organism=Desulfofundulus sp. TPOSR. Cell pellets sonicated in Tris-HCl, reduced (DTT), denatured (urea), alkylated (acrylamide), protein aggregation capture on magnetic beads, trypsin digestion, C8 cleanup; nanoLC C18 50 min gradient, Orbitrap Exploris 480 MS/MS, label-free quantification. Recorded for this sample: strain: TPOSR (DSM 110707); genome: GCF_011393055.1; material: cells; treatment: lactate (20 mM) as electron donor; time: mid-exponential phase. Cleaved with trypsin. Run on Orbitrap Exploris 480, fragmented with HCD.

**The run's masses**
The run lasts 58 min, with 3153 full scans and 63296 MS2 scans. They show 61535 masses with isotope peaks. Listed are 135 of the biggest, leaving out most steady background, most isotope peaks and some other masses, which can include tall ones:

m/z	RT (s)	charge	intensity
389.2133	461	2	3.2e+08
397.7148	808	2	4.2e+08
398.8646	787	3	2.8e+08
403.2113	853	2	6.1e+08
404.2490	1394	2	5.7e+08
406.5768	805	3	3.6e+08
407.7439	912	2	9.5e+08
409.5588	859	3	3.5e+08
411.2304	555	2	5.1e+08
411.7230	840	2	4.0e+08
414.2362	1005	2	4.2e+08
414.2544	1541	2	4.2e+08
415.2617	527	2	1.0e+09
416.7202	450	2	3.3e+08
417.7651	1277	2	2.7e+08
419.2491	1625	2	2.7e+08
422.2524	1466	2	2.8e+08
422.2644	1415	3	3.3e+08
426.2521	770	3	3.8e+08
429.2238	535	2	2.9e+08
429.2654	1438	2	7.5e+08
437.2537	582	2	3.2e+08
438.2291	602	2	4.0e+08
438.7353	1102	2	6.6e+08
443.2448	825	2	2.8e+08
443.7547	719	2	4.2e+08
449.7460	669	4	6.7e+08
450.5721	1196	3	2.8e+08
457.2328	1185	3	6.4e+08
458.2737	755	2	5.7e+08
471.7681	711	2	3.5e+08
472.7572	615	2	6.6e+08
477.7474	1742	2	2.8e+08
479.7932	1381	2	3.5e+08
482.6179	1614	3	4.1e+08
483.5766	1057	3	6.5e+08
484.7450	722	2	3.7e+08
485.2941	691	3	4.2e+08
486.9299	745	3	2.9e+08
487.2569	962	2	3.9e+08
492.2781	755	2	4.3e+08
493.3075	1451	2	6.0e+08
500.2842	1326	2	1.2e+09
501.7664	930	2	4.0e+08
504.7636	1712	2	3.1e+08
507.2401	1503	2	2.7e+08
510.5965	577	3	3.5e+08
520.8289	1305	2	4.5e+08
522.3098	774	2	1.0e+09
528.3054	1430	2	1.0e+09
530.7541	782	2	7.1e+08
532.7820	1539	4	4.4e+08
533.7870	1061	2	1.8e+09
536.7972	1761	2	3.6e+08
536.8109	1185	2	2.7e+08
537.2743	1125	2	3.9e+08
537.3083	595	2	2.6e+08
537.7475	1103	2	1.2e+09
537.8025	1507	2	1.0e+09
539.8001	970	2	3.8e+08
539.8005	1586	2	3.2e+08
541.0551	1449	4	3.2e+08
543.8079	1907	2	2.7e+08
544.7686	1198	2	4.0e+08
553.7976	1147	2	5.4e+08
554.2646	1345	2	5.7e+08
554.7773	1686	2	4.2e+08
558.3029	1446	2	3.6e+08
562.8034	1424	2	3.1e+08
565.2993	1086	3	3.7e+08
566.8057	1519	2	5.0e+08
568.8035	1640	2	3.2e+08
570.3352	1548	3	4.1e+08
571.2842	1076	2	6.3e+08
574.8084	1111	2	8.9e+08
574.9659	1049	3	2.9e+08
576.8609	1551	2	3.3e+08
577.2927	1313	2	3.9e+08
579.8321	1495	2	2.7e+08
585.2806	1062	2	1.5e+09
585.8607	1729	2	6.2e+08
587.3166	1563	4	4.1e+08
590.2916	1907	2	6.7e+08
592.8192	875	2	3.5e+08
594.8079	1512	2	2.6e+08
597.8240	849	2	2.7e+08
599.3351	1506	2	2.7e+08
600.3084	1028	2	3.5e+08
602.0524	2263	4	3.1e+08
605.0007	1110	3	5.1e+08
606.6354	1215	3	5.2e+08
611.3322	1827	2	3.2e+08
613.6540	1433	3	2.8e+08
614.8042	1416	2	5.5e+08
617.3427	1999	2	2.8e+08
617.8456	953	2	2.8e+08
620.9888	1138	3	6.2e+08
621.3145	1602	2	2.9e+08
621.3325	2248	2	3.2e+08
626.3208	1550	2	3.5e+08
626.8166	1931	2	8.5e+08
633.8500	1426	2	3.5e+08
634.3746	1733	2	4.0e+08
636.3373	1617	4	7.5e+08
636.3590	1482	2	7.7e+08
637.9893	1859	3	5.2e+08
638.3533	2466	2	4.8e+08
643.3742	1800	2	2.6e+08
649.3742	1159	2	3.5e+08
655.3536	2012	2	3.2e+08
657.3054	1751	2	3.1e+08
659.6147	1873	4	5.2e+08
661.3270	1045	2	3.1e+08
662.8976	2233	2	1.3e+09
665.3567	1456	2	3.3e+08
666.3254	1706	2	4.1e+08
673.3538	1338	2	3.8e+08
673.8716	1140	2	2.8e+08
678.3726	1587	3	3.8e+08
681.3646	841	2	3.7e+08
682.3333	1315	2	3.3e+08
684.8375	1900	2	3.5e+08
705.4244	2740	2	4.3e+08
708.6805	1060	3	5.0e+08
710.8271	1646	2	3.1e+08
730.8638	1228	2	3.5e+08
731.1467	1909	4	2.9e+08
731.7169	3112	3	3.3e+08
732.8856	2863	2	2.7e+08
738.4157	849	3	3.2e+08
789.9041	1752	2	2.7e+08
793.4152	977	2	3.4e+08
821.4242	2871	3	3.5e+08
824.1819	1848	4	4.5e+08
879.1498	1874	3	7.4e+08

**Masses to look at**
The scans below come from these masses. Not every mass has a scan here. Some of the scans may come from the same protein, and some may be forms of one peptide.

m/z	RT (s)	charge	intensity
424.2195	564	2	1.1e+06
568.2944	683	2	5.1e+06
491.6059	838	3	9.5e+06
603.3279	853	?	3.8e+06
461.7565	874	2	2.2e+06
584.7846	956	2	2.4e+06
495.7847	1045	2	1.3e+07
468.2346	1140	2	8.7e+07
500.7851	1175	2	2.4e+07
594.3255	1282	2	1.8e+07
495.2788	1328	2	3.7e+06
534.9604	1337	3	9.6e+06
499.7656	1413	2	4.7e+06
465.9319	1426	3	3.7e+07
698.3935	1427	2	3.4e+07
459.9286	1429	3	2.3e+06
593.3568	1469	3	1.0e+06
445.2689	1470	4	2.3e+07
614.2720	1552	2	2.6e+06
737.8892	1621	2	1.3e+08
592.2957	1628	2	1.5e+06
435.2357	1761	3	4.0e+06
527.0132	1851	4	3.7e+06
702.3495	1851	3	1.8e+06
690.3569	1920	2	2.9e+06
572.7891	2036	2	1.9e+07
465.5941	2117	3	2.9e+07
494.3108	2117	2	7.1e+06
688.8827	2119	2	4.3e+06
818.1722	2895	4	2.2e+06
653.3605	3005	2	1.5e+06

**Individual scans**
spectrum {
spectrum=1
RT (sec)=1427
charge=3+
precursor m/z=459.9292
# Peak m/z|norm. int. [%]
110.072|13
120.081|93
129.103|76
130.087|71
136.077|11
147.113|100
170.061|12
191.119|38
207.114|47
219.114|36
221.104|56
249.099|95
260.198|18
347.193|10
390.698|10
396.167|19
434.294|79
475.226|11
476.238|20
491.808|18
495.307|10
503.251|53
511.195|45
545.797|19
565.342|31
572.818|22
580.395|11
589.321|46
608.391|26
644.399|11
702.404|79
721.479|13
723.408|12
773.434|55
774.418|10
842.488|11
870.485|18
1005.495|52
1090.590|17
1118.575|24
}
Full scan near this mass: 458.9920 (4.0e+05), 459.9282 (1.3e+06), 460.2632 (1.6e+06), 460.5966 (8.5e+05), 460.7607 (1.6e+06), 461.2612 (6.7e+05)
Best match: [-18.0106]-EHFDLRPAGIIK
Chance of being right: 70%
Source protein: S-adenosylmethionine synthase (metK, A0A1M6I210, Desulfofundulus thermosubterraneus), if the peptide is right
Assignments:
y1	147.113
y2	260.198
y8++	434.294
y9++	491.808
y10++	565.342
b2	249.099
b3	396.167
b4	511.195
b6++	390.698
b9	1005.495
b9++	503.251
b10	1118.575
y1-H2O	129.103
y1-NH3	130.087
a2	221.104
a10	1090.590
immonium H	110.072
immonium F	120.081

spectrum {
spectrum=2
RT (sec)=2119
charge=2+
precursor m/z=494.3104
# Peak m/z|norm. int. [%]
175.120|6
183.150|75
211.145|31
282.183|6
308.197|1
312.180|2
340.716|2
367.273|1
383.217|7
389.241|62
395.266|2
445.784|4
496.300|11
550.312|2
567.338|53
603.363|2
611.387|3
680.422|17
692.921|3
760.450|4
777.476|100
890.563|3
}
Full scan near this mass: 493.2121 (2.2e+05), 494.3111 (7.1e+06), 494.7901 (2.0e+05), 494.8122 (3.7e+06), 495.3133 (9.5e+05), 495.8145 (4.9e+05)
Best match: PLPIALAHR
Chance of being right: 99%
Source protein: S-adenosylmethionine synthase (metK, A0A1M6I210, Desulfofundulus thermosubterraneus)
Assignments:
y1	175.120
y2	312.180
y3	383.217
y4	496.300
y5	567.338
y6	680.422
y6++	340.716
y7	777.476
y7++	389.241
y8	890.563
y8++	445.784
b2	211.145
b3	308.197
y5-NH3	550.312
y7-NH3	760.450
a2	183.150
int PIA	282.183
int LPIA	395.266
int PIALAH	603.363

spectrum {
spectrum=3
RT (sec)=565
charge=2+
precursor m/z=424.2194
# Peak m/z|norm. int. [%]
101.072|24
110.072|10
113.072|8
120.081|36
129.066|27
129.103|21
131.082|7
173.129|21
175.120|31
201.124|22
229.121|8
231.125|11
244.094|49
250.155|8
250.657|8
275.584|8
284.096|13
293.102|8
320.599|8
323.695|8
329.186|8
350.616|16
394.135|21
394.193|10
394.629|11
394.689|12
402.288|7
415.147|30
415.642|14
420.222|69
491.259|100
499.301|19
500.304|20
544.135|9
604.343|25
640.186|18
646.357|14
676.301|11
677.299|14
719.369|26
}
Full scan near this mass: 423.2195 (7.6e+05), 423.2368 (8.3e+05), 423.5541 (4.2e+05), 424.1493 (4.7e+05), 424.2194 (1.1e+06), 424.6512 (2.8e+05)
Best match: GADLAGTSR
Chance of being right: 99%
Source protein: Hydrogenase iron-sulfur subunit (GFC01_04345, A0A6N7IND7, Desulfofundulus thermobenzoicus)
Assignments:
y1	175.120
y4	420.222
y5	491.259
y6	604.343
y7	719.369
b2	129.066
b3	244.094
a2	101.072
int DL-CO	201.124
int DL	229.121

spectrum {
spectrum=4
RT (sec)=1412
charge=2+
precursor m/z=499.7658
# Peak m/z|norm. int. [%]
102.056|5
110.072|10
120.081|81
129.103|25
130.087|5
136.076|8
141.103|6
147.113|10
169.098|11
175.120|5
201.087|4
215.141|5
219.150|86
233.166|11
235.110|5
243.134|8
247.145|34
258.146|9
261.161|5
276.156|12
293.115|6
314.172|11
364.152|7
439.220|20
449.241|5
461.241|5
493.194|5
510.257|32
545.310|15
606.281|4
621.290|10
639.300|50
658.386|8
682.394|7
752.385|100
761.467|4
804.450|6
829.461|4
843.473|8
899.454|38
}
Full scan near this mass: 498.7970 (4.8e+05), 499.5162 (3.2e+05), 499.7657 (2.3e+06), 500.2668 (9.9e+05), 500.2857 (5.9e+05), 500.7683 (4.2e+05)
Best match: VFIEAYEK
Chance of being right: 99%
Source protein: Long-chain-fatty-acid--CoA ligase (GFC01_02135, A0A6N7IP42, Desulfofundulus thermobenzoicus)
Assignments:
y1	147.113
y2	276.156
y3	439.220
y4	510.257
y5	639.300
y6	752.385
y7	899.454
b2	247.145
y1-H2O	129.103
y1-NH3	130.087
y2-H2O	258.146
y5-H2O	621.290
a2	219.150
int EA	201.087
int IE-CO	215.141
int FI-CO	233.166
int AY	235.110
int IE	243.134
int FI	261.161
int YE	293.115
int IEA	314.172
int EAY	364.152
int FIEA	461.241
int EAYE	493.194
immonium E	102.056
immonium F	120.081
immonium Y	136.076

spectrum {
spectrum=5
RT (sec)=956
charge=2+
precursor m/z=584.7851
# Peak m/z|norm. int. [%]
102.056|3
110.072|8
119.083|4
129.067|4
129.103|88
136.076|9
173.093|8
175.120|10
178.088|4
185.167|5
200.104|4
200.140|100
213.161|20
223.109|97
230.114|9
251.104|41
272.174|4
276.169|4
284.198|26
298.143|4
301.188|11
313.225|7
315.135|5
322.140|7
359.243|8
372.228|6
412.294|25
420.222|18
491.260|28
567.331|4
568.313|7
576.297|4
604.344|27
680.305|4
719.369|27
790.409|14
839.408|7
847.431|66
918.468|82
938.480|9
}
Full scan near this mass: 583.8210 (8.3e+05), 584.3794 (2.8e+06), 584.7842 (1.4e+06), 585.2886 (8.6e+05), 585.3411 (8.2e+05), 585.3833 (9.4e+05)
Relative to scan 3, the neutral mass is about 321.13 Da heavier. Shared peaks include scan 3's y1, y4, y5, y6 and y7.
Best match: SYAGADLAGTSR
Chance of being right: 99%
Source protein: Hydrogenase iron-sulfur subunit (GFC01_04345, A0A6N7IND7, Desulfofundulus thermobenzoicus)
Assignments:
y1	175.120
y4	420.222
y5	491.260
y6	604.344
y7	719.369
y8	790.409
y9	847.431
y10	918.468
b2	251.104
b3	322.140
a2	223.109
int AG	129.067
int AGA	200.104
int AGT	230.114
immonium Y	136.076

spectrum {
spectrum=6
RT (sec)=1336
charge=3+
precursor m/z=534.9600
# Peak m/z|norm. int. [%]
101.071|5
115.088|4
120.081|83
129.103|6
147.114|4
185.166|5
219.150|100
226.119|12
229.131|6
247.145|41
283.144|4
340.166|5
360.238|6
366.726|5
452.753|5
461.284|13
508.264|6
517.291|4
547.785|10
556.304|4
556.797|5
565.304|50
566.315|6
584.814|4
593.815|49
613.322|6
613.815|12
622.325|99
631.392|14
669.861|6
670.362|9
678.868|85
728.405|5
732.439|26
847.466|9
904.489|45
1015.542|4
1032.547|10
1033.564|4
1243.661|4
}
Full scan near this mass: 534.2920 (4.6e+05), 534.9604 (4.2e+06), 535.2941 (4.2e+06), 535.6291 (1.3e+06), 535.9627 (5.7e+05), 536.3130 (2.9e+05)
Best match: FVIGGPQGDTGLTGRK
Chance of being right: 99%
Source protein: S-adenosylmethionine synthase (metK, A0A1M6I210, Desulfofundulus thermosubterraneus)
Assignments:
y1	147.114
y3	360.238
y4	461.284
y6	631.392
y7	732.439
y7++	366.726
y8	847.466
y9	904.489
y9++	452.753
y10	1032.547
y11++	565.304
y12++	593.815
y13++	622.325
y14++	678.868
y15++	728.405
b2	247.145
y1-H2O	129.103
y10-NH3++	508.264
y11-H2O++	556.304
y12-H2O++	584.814
y13-H2O++	613.322
y13-NH3++	613.815
y14-H2O++	669.861
a2	219.150
int PQ	226.119
int GGPQ	340.166
immonium Q	101.071
immonium F	120.081
y14-H2O++ M+1	670.362

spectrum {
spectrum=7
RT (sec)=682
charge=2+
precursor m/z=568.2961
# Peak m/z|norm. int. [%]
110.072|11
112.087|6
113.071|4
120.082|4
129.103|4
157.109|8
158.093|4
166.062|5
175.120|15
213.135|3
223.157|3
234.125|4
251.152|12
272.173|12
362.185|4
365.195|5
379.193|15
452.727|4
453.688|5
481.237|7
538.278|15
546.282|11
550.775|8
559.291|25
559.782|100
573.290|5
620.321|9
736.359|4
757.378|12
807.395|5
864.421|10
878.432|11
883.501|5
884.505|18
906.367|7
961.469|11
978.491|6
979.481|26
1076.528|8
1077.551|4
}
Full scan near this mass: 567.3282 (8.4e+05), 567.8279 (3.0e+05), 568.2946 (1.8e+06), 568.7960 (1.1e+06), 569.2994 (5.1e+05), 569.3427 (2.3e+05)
Best match: RTAAYGHFGR
Chance of being right: 99%
Source protein: S-adenosylmethionine synthase (metK, A0A1M6I210, Desulfofundulus thermosubterraneus)
Assignments:
y1	175.120
y5	573.290
y6	736.359
y7	807.395
y8	878.432
y9	979.481
b6	620.321
b7	757.378
b7++	379.193
b8++	452.727
b9	961.469
b9++	481.237
y1-H2O	157.109
y1-NH3	158.093
y3-NH3	362.185
precursor-H2O++	559.291
precursor-NH3++	559.782
immonium H	110.072
immonium R-NH3	112.087
immonium F	120.082

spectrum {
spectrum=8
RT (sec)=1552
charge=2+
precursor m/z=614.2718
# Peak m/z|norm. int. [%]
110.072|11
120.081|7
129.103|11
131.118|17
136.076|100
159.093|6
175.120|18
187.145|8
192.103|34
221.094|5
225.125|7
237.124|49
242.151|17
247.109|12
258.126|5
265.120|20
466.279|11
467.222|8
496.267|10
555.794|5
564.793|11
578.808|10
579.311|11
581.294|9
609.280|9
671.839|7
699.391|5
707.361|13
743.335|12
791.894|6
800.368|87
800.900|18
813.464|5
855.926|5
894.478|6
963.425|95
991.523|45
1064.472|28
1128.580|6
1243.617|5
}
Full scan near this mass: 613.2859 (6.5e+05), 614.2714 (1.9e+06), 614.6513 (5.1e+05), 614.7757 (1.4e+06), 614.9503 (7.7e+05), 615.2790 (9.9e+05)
Best match: YTYGEFYER
Chance of being right: 99%
Source protein: Long-chain-fatty-acid--CoA ligase (GFC01_02135, A0A6N7IP42, Desulfofundulus thermobenzoicus)
Assignments:
y1	175.120
y3	467.222
y5	743.335
y6	800.368
y7	963.425
y8	1064.472
b2	265.120
b2-H2O	247.109
a2	237.124
int YG	221.094
immonium F	120.081
immonium Y	136.076

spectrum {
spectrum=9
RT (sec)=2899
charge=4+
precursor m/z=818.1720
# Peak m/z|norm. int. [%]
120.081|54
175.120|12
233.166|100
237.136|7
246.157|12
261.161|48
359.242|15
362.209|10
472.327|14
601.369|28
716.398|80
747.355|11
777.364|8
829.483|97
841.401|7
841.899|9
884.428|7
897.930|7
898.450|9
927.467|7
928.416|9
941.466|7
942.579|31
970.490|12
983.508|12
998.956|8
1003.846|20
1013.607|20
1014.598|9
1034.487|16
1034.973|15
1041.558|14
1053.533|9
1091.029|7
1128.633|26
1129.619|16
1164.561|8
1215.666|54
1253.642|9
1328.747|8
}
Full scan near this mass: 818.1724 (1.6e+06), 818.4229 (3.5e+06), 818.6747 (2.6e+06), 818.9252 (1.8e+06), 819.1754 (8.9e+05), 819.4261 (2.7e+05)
Best match: LFTSESVTEGHPDKVADQISDAILDEIIAR
Chance of being right: 99%
Source protein: S-adenosylmethionine synthase (metK, A0A1M6I210, Desulfofundulus thermosubterraneus)
Assignments:
y1	175.120
y2	246.157
y3	359.242
y4	472.327
y5	601.369
y6	716.398
y7	829.483
y9	1013.607
y10	1128.633
y11	1215.666
y12	1328.747
y19++	1041.558
y23++	1253.642
y28+++	1003.846
b2	261.161
b3	362.209
b22++	1164.561
a2	233.166
immonium F	120.081

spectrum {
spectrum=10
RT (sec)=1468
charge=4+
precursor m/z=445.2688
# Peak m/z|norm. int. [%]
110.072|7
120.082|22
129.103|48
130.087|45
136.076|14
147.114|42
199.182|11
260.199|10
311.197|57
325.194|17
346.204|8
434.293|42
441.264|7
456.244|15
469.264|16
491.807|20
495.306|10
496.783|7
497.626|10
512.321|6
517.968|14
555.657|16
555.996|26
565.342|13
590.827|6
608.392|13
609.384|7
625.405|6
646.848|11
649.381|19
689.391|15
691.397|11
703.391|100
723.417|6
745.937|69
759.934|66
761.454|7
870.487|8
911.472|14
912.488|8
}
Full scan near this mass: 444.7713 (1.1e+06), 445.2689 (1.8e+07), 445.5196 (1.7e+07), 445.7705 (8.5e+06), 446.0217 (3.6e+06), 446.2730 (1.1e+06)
Best match: LIREHFDLRPAGIIK
Chance of being right: 99%
Source protein: S-adenosylmethionine synthase (metK, A0A1M6I210, Desulfofundulus thermosubterraneus)
Assignments:
y1	147.114
y2	260.199
y8++	434.293
y9++	491.807
y10++	565.342
y13+++	517.968
y14+++	555.657
b4	512.321
b5	649.381
b5++	325.194
b7	911.472
b7++	456.244
b12++	703.391
b12+++	469.264
b13++	759.934
y1-H2O	129.103
y1-NH3	130.087
y12-H2O++	689.391
a2	199.182
immonium H	110.072
immonium F	120.082
y14+++ M+1	555.996

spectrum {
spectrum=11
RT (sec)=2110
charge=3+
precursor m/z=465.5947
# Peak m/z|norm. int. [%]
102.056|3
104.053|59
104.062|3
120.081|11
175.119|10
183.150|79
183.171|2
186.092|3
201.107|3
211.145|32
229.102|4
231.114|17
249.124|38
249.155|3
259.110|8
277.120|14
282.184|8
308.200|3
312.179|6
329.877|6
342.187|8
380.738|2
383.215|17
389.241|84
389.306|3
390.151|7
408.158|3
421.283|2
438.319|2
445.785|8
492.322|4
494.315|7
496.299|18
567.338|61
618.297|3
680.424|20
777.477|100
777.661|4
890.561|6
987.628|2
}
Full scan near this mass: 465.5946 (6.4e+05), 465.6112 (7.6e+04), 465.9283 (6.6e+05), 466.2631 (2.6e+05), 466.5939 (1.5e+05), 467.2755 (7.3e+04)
Against scan 2, this peptide measures about 407.16 Da heavier. The two peak together, so the shorter may have broken off the longer in the ion source. Shared peaks include that scan's y3, y4, y5, y6, y7, y7++, y8 and y8++. Moved by the same mass: that scan's b2 to 618.297 (b5 here).
Best match: EFMPLPIALAHR
Chance of being right: 99%
Source protein: S-adenosylmethionine synthase (metK, A0A1M6I210, Desulfofundulus thermosubterraneus)
Assignments:
y1	175.119
y2	312.179
y3	383.215
y4	496.299
y5	567.338
y6	680.424
y7	777.477
y7++	389.241
y8	890.561
y8++	445.785
y9++	494.315
y9+++	329.877
b2	277.120
b3	408.158
b5	618.297
b2-H2O	259.110
b3-H2O	390.151
a1	102.056
a2	249.124
int PL-CO	183.150
int MP-CO	201.107
int PL	211.145
int MP	229.102
int PIA	282.184
int PLP	308.200
int MPL	342.187
int PLPI	421.283
int PLPIA	492.322
immonium M	104.053
immonium F	120.081

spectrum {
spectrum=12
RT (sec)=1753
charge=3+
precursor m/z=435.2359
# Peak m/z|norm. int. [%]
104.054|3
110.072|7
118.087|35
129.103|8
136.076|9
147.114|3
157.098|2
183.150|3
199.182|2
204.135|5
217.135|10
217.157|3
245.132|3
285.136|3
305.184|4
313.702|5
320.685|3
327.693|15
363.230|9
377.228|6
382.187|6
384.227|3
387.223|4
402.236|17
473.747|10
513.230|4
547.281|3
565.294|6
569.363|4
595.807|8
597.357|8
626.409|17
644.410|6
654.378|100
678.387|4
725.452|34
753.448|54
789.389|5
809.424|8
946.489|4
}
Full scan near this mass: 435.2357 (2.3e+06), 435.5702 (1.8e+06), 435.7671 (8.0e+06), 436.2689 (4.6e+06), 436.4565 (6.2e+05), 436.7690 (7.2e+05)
Best match: LPFHMLYPTGK
Chance of being right: 99%
Source protein: Quinate 5-dehydrogenase (SAMN02745219_02477, A0A1M6J0P5, Desulfofundulus thermosubterraneus)
Assignments:
y1	147.114
y2	204.135
y3	305.184
y4	402.236
y5	565.294
y6	678.387
y7	809.424
y8	946.489
y8++	473.747
y9++	547.281
y10++	595.807
y1-H2O	129.103
y4-H2O	384.227
a2	183.150
int PFH	382.187
int PFHM	513.230
immonium M	104.054
immonium H	110.072
immonium Y	136.076

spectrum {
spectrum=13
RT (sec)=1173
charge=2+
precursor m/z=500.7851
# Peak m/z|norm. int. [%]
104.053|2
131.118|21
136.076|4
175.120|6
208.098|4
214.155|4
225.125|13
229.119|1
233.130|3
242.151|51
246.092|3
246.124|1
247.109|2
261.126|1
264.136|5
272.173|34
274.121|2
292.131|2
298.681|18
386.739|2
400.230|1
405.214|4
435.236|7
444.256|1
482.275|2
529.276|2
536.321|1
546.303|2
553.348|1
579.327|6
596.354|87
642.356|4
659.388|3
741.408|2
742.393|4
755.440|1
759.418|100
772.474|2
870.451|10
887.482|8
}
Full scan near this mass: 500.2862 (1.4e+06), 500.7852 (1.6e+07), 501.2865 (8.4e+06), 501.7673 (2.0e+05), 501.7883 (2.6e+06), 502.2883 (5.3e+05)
Best match: IQYPPNIR
Chance of being right: 99%
Source protein: Hydrogenase iron-sulfur subunit (GFC01_04345, A0A6N7IND7, Desulfofundulus thermobenzoicus)
Assignments:
y1	175.120
y5	596.354
y5++	298.681
y6	759.418
y7	887.482
b2	242.151
b3	405.214
y4-NH3	482.275
y5-NH3	579.327
y6-NH3	742.393
y7-NH3	870.451
b2-NH3	225.125
a2	214.155
int YP-CO	233.130
int YP	261.126
int QY-CO	264.136
int QY	292.131
immonium Y	136.076

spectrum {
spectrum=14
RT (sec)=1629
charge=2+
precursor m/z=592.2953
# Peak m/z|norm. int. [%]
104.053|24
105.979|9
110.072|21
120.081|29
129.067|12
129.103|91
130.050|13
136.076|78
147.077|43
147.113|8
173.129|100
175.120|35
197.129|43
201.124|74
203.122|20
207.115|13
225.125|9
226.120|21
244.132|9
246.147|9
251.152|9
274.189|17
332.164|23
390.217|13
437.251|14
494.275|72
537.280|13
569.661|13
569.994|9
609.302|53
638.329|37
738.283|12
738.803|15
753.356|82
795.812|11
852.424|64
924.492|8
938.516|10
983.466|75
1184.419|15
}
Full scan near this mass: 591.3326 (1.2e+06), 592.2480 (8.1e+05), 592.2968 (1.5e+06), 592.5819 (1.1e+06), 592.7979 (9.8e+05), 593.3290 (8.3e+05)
Best match: SIMVDTFGTGR
Chance of being right: 99%
Source protein: S-adenosylmethionine synthase (metK, A0A1M6I210, Desulfofundulus thermosubterraneus)
Assignments:
y1	175.120
y5	537.280
y6	638.329
y7	753.356
y8	852.424
y9	983.466
b2	201.124
b3	332.164
a2	173.129
immonium M	104.053
immonium F	120.081

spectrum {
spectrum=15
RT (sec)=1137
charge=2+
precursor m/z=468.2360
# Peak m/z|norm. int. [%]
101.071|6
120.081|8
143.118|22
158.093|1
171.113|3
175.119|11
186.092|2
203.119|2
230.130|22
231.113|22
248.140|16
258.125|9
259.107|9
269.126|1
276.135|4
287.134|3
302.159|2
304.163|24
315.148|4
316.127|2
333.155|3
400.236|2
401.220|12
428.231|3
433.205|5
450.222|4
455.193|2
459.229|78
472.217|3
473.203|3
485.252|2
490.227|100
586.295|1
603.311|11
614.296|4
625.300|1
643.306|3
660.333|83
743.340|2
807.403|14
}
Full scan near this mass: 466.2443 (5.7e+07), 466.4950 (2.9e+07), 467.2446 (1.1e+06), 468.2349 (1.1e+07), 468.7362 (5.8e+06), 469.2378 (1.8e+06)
Best match: QFGIGEER
Chance of being right: 99%
Source protein: Hydrogenase iron-sulfur subunit (GFC01_04345, A0A6N7IND7, Desulfofundulus thermobenzoicus)
Assignments:
y1	175.119
y2	304.163
y3	433.205
y4	490.227
y5	603.311
y5++	302.159
y6	660.333
y7	807.403
b2	276.135
b3	333.155
y1-NH3	158.093
y2-NH3	287.134
y4-H2O	472.217
y4-NH3	473.203
y6-NH3	643.306
b2-H2O	258.125
b2-NH3	259.107
b3-H2O	315.148
b3-NH3	316.127
b4-H2O	428.231
b5-H2O	485.252
b6-H2O	614.296
b7-H2O	743.340
a1	101.071
a2	248.140
precursor-H2O++	459.229
int GI-CO	143.118
int GI	171.113
immonium F	120.081

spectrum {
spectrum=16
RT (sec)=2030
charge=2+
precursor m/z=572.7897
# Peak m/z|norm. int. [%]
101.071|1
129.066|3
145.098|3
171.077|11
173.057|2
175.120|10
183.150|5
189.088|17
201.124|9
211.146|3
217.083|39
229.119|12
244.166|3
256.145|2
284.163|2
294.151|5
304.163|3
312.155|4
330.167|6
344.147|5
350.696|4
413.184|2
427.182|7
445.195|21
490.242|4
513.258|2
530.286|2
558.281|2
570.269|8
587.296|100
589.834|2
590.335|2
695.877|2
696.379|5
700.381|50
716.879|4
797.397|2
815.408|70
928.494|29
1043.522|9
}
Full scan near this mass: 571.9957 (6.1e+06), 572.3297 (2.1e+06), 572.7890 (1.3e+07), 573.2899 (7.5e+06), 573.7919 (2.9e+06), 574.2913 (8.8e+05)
Best match: TDIDLPWER
Chance of being right: 99%
Source protein: S-adenosylmethionine synthase (metK, A0A1M6I210, Desulfofundulus thermosubterraneus)
Assignments:
y1	175.120
y2	304.163
y3	490.242
y4	587.296
y4++	294.151
y5	700.381
y5++	350.696
y6	815.408
y7	928.494
y8	1043.522
b2	217.083
b3	330.167
b4	445.195
b5	558.281
y4-NH3	570.269
y6-H2O	797.397
y8-H2O++	513.258
b3-H2O	312.155
b4-H2O	427.182
a2	189.088
a5	530.286
int LP-CO	183.150
int DI-CO	201.124
int LP	211.146
int DI	229.119
int DID	344.147
int PWE	413.184

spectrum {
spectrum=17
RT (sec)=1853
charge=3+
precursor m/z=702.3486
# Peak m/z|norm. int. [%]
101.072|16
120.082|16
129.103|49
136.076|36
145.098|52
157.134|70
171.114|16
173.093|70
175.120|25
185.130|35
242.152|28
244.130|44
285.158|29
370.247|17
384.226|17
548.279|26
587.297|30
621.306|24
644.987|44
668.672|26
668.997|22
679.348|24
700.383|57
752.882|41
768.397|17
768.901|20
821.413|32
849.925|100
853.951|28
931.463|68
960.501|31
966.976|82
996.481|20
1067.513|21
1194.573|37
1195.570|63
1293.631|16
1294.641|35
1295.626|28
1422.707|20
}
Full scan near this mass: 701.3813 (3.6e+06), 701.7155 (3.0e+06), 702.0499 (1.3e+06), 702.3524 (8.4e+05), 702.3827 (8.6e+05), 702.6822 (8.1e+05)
Relative to scan 16, this peptide measures about 960.46 Da heavier. The peaks in common include scan 16's y1, y4 and y5.
Best match: TAAYGHFGRTDIDLPWER
Chance of being right: 99%
Source protein: S-adenosylmethionine synthase (metK, A0A1M6I210, Desulfofundulus thermosubterraneus)
Assignments:
y1	175.120
y4	587.297
y5	700.383
y11++	679.348
y12++	752.882
y13++	821.413
y14++	849.925
y15++	931.463
y15+++	621.306
y16++	966.976
y16+++	644.987
b2	173.093
b3	244.130
a2	145.098
immonium F	120.082
immonium Y	136.076

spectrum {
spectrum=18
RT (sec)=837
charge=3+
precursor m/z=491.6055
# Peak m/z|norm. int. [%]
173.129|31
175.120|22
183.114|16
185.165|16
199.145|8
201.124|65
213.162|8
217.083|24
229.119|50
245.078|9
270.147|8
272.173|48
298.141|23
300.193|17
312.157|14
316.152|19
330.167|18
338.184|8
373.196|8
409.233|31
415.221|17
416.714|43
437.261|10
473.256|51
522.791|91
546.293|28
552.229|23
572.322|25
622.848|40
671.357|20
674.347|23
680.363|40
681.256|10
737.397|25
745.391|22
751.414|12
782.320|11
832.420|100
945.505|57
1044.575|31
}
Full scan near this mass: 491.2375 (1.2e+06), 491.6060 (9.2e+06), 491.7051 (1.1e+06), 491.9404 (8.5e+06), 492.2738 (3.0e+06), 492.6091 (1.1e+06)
Best match: IDTVVISAQHHPR
Chance of being right: 99%
Source protein: S-adenosylmethionine synthase (metK, A0A1M6I210, Desulfofundulus thermosubterraneus)
Assignments:
y1	175.120
y2	272.173
y3	409.233
y4	546.293
y5	674.347
y6	745.391
y6++	373.196
y7	832.420
y7++	416.714
y8	945.505
y8++	473.256
y9	1044.575
y9++	522.791
y10++	572.322
y11++	622.848
y12++	680.363
b2	229.119
b3	330.167
y12-H2O++	671.357
b3-H2O	312.157
a2	201.124
int VI-CO	185.165
int VV	199.145
int VI	213.162
int DT	217.083
int DTV-H2O	298.141
int TVV	300.193
int DTV	316.152
int DTVV	415.221

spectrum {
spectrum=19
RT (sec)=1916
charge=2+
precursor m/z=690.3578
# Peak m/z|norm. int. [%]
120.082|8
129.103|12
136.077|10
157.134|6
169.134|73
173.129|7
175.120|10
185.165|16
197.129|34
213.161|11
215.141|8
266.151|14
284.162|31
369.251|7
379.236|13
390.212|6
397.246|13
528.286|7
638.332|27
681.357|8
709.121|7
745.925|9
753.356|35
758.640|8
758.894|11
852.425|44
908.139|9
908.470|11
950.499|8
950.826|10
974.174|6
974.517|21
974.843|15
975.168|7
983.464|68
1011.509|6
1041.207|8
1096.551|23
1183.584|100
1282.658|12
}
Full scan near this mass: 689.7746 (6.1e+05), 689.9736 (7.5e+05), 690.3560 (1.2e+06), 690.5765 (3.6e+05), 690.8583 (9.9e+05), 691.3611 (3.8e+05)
Relative to scan 14, the neutral mass is about 196.12 Da heavier. Recurring here: scan 14's y1, y6, y7, y8 and y9. Shifted by that mass: that scan's b2 to 397.246 (b4 here), b3 to 528.286 (b5 here).
Best match: PVSIMVDTFGTGR
Chance of being right: 99%
Source protein: S-adenosylmethionine synthase (metK, A0A1M6I210, Desulfofundulus thermosubterraneus)
Assignments:
y1	175.120
y4	390.212
y6	638.332
y7	753.356
y8	852.425
y9	983.464
y10	1096.551
y11	1183.584
y12	1282.658
b2	197.129
b3	284.162
b4	397.246
b5	528.286
b3-H2O	266.151
b4-H2O	379.236
a2	169.134
a4	369.251
precursor-H2O++	681.357
immonium F	120.082

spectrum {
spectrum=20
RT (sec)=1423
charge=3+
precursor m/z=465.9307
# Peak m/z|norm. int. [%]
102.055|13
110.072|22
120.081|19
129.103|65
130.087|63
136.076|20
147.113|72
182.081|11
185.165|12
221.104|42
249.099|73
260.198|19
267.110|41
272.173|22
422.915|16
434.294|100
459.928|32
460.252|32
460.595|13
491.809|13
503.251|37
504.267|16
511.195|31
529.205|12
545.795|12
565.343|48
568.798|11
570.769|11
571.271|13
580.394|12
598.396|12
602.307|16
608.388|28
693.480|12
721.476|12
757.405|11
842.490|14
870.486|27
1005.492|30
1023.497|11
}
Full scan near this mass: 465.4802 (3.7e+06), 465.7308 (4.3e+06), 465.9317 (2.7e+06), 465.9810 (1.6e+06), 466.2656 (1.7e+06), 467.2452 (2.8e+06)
Against scan 10, the neutral mass is about 382.28 Da lighter. The peaks in common include that scan's y1, y2, y8++, y9++ and y10++. Moved by the same mass, divided by the ion's charge: that scan's b5 to 267.110 (b2 here), b7 to 529.205 (b4 here), b13++ to 568.798 (b10++ here).
Best match: EHFDLRPAGIIK
Chance of being right: 99%
Source protein: S-adenosylmethionine synthase (metK, A0A1M6I210, Desulfofundulus thermosubterraneus)
Assignments:
y1	147.113
y2	260.198
y6	598.396
y8++	434.294
y9++	491.809
y10++	565.343
y11+++	422.915
b2	267.110
b4	529.205
b9	1023.497
b10++	568.798
y1-H2O	129.103
y1-NH3	130.087
b2-H2O	249.099
b4-H2O	511.195
b9-H2O	1005.492
b9-H2O++	503.251
a1	102.055
precursor-H2O+++	459.928
precursor-NH3+++	460.252
immonium H	110.072
immonium F	120.081

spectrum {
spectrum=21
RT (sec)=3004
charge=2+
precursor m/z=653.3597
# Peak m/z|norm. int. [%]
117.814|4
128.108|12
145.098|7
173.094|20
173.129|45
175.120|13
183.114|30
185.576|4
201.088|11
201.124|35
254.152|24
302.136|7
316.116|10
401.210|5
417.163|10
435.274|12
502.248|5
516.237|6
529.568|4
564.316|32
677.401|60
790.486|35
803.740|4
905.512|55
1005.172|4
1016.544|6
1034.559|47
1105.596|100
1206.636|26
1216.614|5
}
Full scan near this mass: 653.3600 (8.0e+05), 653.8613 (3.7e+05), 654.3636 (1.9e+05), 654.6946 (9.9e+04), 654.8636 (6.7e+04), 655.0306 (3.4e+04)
Best match: VTAEDILQ[+0.9840]FLR
Chance of being right: 99%
Source protein: Long-chain-fatty-acid--CoA ligase (GFC01_02135, A0A6N7IP42, Desulfofundulus thermobenzoicus)
Assignments:
y1	175.120
y3	435.274
y4	564.316
y5	677.401
y6	790.486
y7	905.512
y8	1034.559
y9	1105.596
y10	1206.636
b2	201.124
b5	516.237
y8-H2O	1016.544
b2-H2O	183.114
b3-H2O	254.152
a2	173.129
int TA-CO	145.098
int TA	173.094
int AE	201.088
int TAE	302.136
int AED	316.116
int TAED	417.163

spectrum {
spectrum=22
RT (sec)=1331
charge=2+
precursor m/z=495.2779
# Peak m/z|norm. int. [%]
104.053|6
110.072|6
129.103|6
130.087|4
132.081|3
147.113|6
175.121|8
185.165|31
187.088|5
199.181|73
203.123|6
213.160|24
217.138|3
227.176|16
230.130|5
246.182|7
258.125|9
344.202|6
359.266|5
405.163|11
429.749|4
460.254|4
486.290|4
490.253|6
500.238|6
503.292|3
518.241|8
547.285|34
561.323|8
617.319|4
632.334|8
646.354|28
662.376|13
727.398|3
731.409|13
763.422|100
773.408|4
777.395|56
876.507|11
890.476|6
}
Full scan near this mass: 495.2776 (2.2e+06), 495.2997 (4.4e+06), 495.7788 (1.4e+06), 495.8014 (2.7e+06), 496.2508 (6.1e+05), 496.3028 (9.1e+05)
Best match: VLMVSAVDR
Chance of being right: 99%
Source protein: Quinate 5-dehydrogenase (SAMN02745219_02477, A0A1M6J0P5, Desulfofundulus thermosubterraneus)
Assignments:
y1	175.121
y4	460.254
y5	547.285
y6	646.354
y7	777.395
y8	890.476
b2	213.160
b3	344.202
a2	185.165
immonium M	104.053
Further peaks fit a co-eluting peptide: LITTSDIVK (2+, m/z 495.30): y1 147.113, b2 227.176, y2 246.182, y3 359.266, y5 561.323, y6 662.376, y7 763.422, y8 876.507

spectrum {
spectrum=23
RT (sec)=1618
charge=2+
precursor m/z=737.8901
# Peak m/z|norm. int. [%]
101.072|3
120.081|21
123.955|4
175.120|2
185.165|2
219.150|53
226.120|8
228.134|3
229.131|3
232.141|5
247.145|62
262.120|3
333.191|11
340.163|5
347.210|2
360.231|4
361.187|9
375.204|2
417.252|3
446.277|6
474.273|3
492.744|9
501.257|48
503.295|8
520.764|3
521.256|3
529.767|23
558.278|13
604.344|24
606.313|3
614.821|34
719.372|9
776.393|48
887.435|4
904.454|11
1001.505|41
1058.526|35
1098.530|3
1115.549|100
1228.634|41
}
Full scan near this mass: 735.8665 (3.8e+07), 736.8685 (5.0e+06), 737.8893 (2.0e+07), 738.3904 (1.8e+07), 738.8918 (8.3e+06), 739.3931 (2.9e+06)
Compared with scan 6, the neutral mass is about 128.09 Da lighter. Shared peaks include scan 6's b2. Shifted by that mass: that scan's y3 to 232.141 (y2 here), y4 to 333.191 (y3 here), y6 to 503.295 (y5 here), y7 to 604.344 (y6 here), y8 to 719.372 (y7 here).
Best match: FVIGGPQGDTGLTGR
Chance of being right: 99%
Source protein: S-adenosylmethionine synthase (metK, A0A1M6I210, Desulfofundulus thermosubterraneus)
Assignments:
y1	175.120
y2	232.141
y3	333.191
y4	446.277
y5	503.295
y6	604.344
y7	719.372
y8	776.393
y9	904.454
y10	1001.505
y10++	501.257
y11	1058.526
y11++	529.767
y12	1115.549
y12++	558.278
y13	1228.634
y13++	614.821
b2	247.145
b3	360.231
b4	417.252
b5	474.273
y10-NH3++	492.744
y11-H2O++	520.764
y11-NH3++	521.256
y12-NH3	1098.530
y13-NH3++	606.313
a2	219.150
int PQ	226.120
int IGG	228.134
int GGPQ	340.163
immonium Q	101.072
immonium F	120.081

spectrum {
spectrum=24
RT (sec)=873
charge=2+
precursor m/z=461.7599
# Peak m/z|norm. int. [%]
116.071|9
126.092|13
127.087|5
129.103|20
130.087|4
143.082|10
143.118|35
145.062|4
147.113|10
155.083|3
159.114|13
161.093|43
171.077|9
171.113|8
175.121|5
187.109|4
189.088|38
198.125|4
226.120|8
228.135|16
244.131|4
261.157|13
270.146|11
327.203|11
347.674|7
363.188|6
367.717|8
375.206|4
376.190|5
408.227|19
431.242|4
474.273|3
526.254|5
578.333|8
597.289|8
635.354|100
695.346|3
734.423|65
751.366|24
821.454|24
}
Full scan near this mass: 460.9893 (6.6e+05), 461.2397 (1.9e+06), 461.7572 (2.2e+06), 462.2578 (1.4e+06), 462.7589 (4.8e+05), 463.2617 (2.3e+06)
Best match: TSVGK[+42.0106]FNK
Chance of being right: 90%
Source protein: Long-chain-fatty-acid--CoA ligase (GFC01_02135, A0A6N7IP42, Desulfofundulus thermobenzoicus)
Assignments:
y1	147.113
y2	261.157
y3	408.227
y4	578.333
y5	635.354
y6	734.423
y6++	367.717
y7	821.454
b2	189.088
y1-H2O	129.103
y1-NH3	130.087
y2-NH3	244.131
b2-H2O	171.077
b3-H2O	270.146
a2	161.093
int SV-CO	159.114
int SV	187.109
int GK[+42.0106]	228.135
int VGK[+42.0106]	327.203
int GK[+42.0106]F	375.206
int VGK[+42.0106]F	474.273
immonium K(ac)-NH3	126.092
immonium K(ac)	143.118

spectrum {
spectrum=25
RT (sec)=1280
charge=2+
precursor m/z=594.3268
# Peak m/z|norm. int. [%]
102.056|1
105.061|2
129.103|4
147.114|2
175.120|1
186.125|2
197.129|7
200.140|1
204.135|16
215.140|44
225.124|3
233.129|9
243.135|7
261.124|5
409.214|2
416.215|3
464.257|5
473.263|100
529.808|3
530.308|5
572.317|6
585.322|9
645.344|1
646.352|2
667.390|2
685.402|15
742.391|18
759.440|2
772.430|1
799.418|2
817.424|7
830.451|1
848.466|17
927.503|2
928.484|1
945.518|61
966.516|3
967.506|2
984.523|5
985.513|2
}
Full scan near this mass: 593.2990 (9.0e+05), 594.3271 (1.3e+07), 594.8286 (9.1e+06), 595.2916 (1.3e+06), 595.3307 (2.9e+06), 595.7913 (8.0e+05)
Best match: EIPYLRPDGK
Chance of being right: 50%
Could also be: ELPYLRPDGK (50%)
Source protein: S-adenosylmethionine synthase (metK, A0A1M6I210, Desulfofundulus thermosubterraneus)
Assignments under the best match:
y1	147.114
y2	204.135
y4	416.215
y5	572.317
y6	685.402
y7	848.466
y8	945.518
y8++	473.263
y9++	529.808
b2	243.135
b8	984.523
y1-H2O	129.103
y2-H2O	186.125
y6-H2O	667.390
y7-H2O	830.451
y8-H2O	927.503
y8-NH3	928.484
y8-H2O++	464.257
b2-H2O	225.124
b8-H2O	966.516
a1	102.056
a2	215.140
precursor-H2O++	585.322
int PY-CO	233.129
int PY	261.124
int PYLR	530.308
int PYLRPD	742.391

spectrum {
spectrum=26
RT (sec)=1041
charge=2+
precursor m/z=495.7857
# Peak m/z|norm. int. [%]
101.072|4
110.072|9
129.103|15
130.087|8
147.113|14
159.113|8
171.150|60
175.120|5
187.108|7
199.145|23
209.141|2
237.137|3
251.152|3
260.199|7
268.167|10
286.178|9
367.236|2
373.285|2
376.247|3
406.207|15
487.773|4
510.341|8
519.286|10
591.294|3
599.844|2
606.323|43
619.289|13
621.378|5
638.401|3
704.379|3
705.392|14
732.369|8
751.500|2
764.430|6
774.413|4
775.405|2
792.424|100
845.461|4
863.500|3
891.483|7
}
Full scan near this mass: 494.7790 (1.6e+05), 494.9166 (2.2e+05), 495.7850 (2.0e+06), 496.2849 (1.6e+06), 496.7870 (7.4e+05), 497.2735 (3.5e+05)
Best match: VVSVSLGSSR
Chance of being right: 99%
Source protein: Quinate 5-dehydrogenase (SAMN02745219_02477, A0A1M6J0P5, Desulfofundulus thermosubterraneus)
Assignments:
y1	175.120
y4	406.207
y5	519.286
y6	606.323
y7	705.392
y8	792.424
y9	891.483
b2	199.145
b3	286.178
y8-H2O	774.413
y8-NH3	775.405
b3-H2O	268.167
b4-H2O	367.236
a2	171.150
int VS-CO	159.113
int VS	187.108

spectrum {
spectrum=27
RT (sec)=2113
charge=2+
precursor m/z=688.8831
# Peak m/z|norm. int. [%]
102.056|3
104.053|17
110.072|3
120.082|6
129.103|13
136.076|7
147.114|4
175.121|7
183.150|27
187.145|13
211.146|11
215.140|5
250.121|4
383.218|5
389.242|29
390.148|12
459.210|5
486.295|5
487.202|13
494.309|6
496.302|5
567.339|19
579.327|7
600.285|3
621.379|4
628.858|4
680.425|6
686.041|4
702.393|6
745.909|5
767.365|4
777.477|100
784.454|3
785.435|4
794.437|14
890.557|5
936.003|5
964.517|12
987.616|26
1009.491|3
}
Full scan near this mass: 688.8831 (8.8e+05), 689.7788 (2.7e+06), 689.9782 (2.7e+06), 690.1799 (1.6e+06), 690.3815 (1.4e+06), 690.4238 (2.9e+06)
Against scan 11, the neutral mass is about 18.01 Da lighter. Recurring here: that scan's y3, y4, y5, y6, y7, y7++, y8 and y9++. Moved by the same mass: scan 11's b3 to 390.148, b5 to 600.285.
Best match: [-18.0106]-EFMPLPIALAHR
Chance of being right: 75%
Source protein: S-adenosylmethionine synthase (metK, A0A1M6I210, Desulfofundulus thermosubterraneus), if the peptide is right
Assignments:
y1	175.121
y3	383.218
y4	496.302
y5	567.339
y6	680.425
y7	777.477
y7++	389.242
y8	890.557
y9	987.616
y9++	494.309
b3	390.148
b4	487.202
b5	600.285
a4	459.210
int PL-CO	183.150
int PL	211.146
immonium E	102.056
immonium M	104.053
immonium H	110.072
immonium F	120.082

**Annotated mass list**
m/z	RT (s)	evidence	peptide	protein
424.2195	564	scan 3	GADLAGTSR	Hydrogenase iron-sulfur subunit (A0A6N7IND7)
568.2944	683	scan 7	RTAAYGHFGR	metK
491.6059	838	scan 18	IDTVVISAQHHPR	metK
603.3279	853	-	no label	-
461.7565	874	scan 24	TSVGK[+42.0106]FNK	Long-chain-fatty-acid--CoA ligase (A0A6N7IP42)
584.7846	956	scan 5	SYAGADLAGTSR	Hydrogenase iron-sulfur subunit (A0A6N7IND7)
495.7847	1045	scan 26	VVSVSLGSSR	Quinate 5-dehydrogenase (A0A1M6J0P5)
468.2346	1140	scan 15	QFGIGEER	Hydrogenase iron-sulfur subunit (A0A6N7IND7)
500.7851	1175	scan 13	IQYPPNIR	Hydrogenase iron-sulfur subunit (A0A6N7IND7)
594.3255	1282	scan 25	EIPYLRPDGK (I or L uncertain)	metK
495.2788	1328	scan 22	VLMVSAVDR	Quinate 5-dehydrogenase (A0A1M6J0P5)
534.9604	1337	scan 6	FVIGGPQGDTGLTGRK	metK
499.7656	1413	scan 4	VFIEAYEK	Long-chain-fatty-acid--CoA ligase (A0A6N7IP42)
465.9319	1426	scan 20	EHFDLRPAGIIK	metK
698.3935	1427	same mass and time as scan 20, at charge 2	EHFDLRPAGIIK	metK
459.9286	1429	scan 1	[-18.0106]-EHFDLRPAGIIK (uncertain)	metK, if the peptide is right
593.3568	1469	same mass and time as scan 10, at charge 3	LIREHFDLRPAGIIK	metK
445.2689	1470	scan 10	LIREHFDLRPAGIIK	metK
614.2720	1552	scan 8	YTYGEFYER	Long-chain-fatty-acid--CoA ligase (A0A6N7IP42)
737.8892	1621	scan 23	FVIGGPQGDTGLTGR	metK
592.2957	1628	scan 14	SIMVDTFGTGR	metK
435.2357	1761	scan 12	LPFHMLYPTGK	Quinate 5-dehydrogenase (A0A1M6J0P5)
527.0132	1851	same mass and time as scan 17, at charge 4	TAAYGHFGRTDIDLPWER	metK
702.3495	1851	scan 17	TAAYGHFGRTDIDLPWER	metK
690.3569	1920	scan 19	PVSIMVDTFGTGR	metK
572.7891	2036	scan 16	TDIDLPWER	metK
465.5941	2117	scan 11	EFMPLPIALAHR	metK
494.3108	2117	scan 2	PLPIALAHR	metK
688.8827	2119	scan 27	[-18.0106]-EFMPLPIALAHR (uncertain)	metK, if the peptide is right
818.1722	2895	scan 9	LFTSESVTEGHPDKVADQISDAILDEIIAR	metK
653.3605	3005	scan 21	VTAEDILQ[+0.9840]FLR	Long-chain-fatty-acid--CoA ligase (A0A6N7IP42)

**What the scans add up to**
- Scans 2, 6, 7, 9, 10, 11, 14, 16, 17, 18, 19, 20, 23 and 25: 14 peptides of S-adenosylmethionine synthase (metK, A0A1M6I210, Desulfofundulus thermosubterraneus). These scans cover residues 5-34, 144-155, 168-177, 192-204, 242-257, 319-331, 340-354 and 365-383 of its 396 residues. Scans 1 and 27 may belong here too.
- Scans 3, 5, 13 and 15: 4 peptides of Hydrogenase iron-sulfur subunit (GFC01_04345, A0A6N7IND7, Desulfofundulus thermobenzoicus). These scans cover residues 18-37 and 95-102 of its 141 residues.
- Scans 4, 8, 21 and 24: 4 peptides of Long-chain-fatty-acid--CoA ligase (GFC01_02135, A0A6N7IP42, Desulfofundulus thermobenzoicus). These scans cover residues 35-43, 305-312, 488-498 and 519-526 of its 539 residues.
- Scans 12, 22 and 26: 3 peptides of Quinate 5-dehydrogenase (SAMN02745219_02477, A0A1M6J0P5, Desulfofundulus thermosubterraneus). These scans cover residues 4-13, 119-127 and 176-186 of its 303 residues.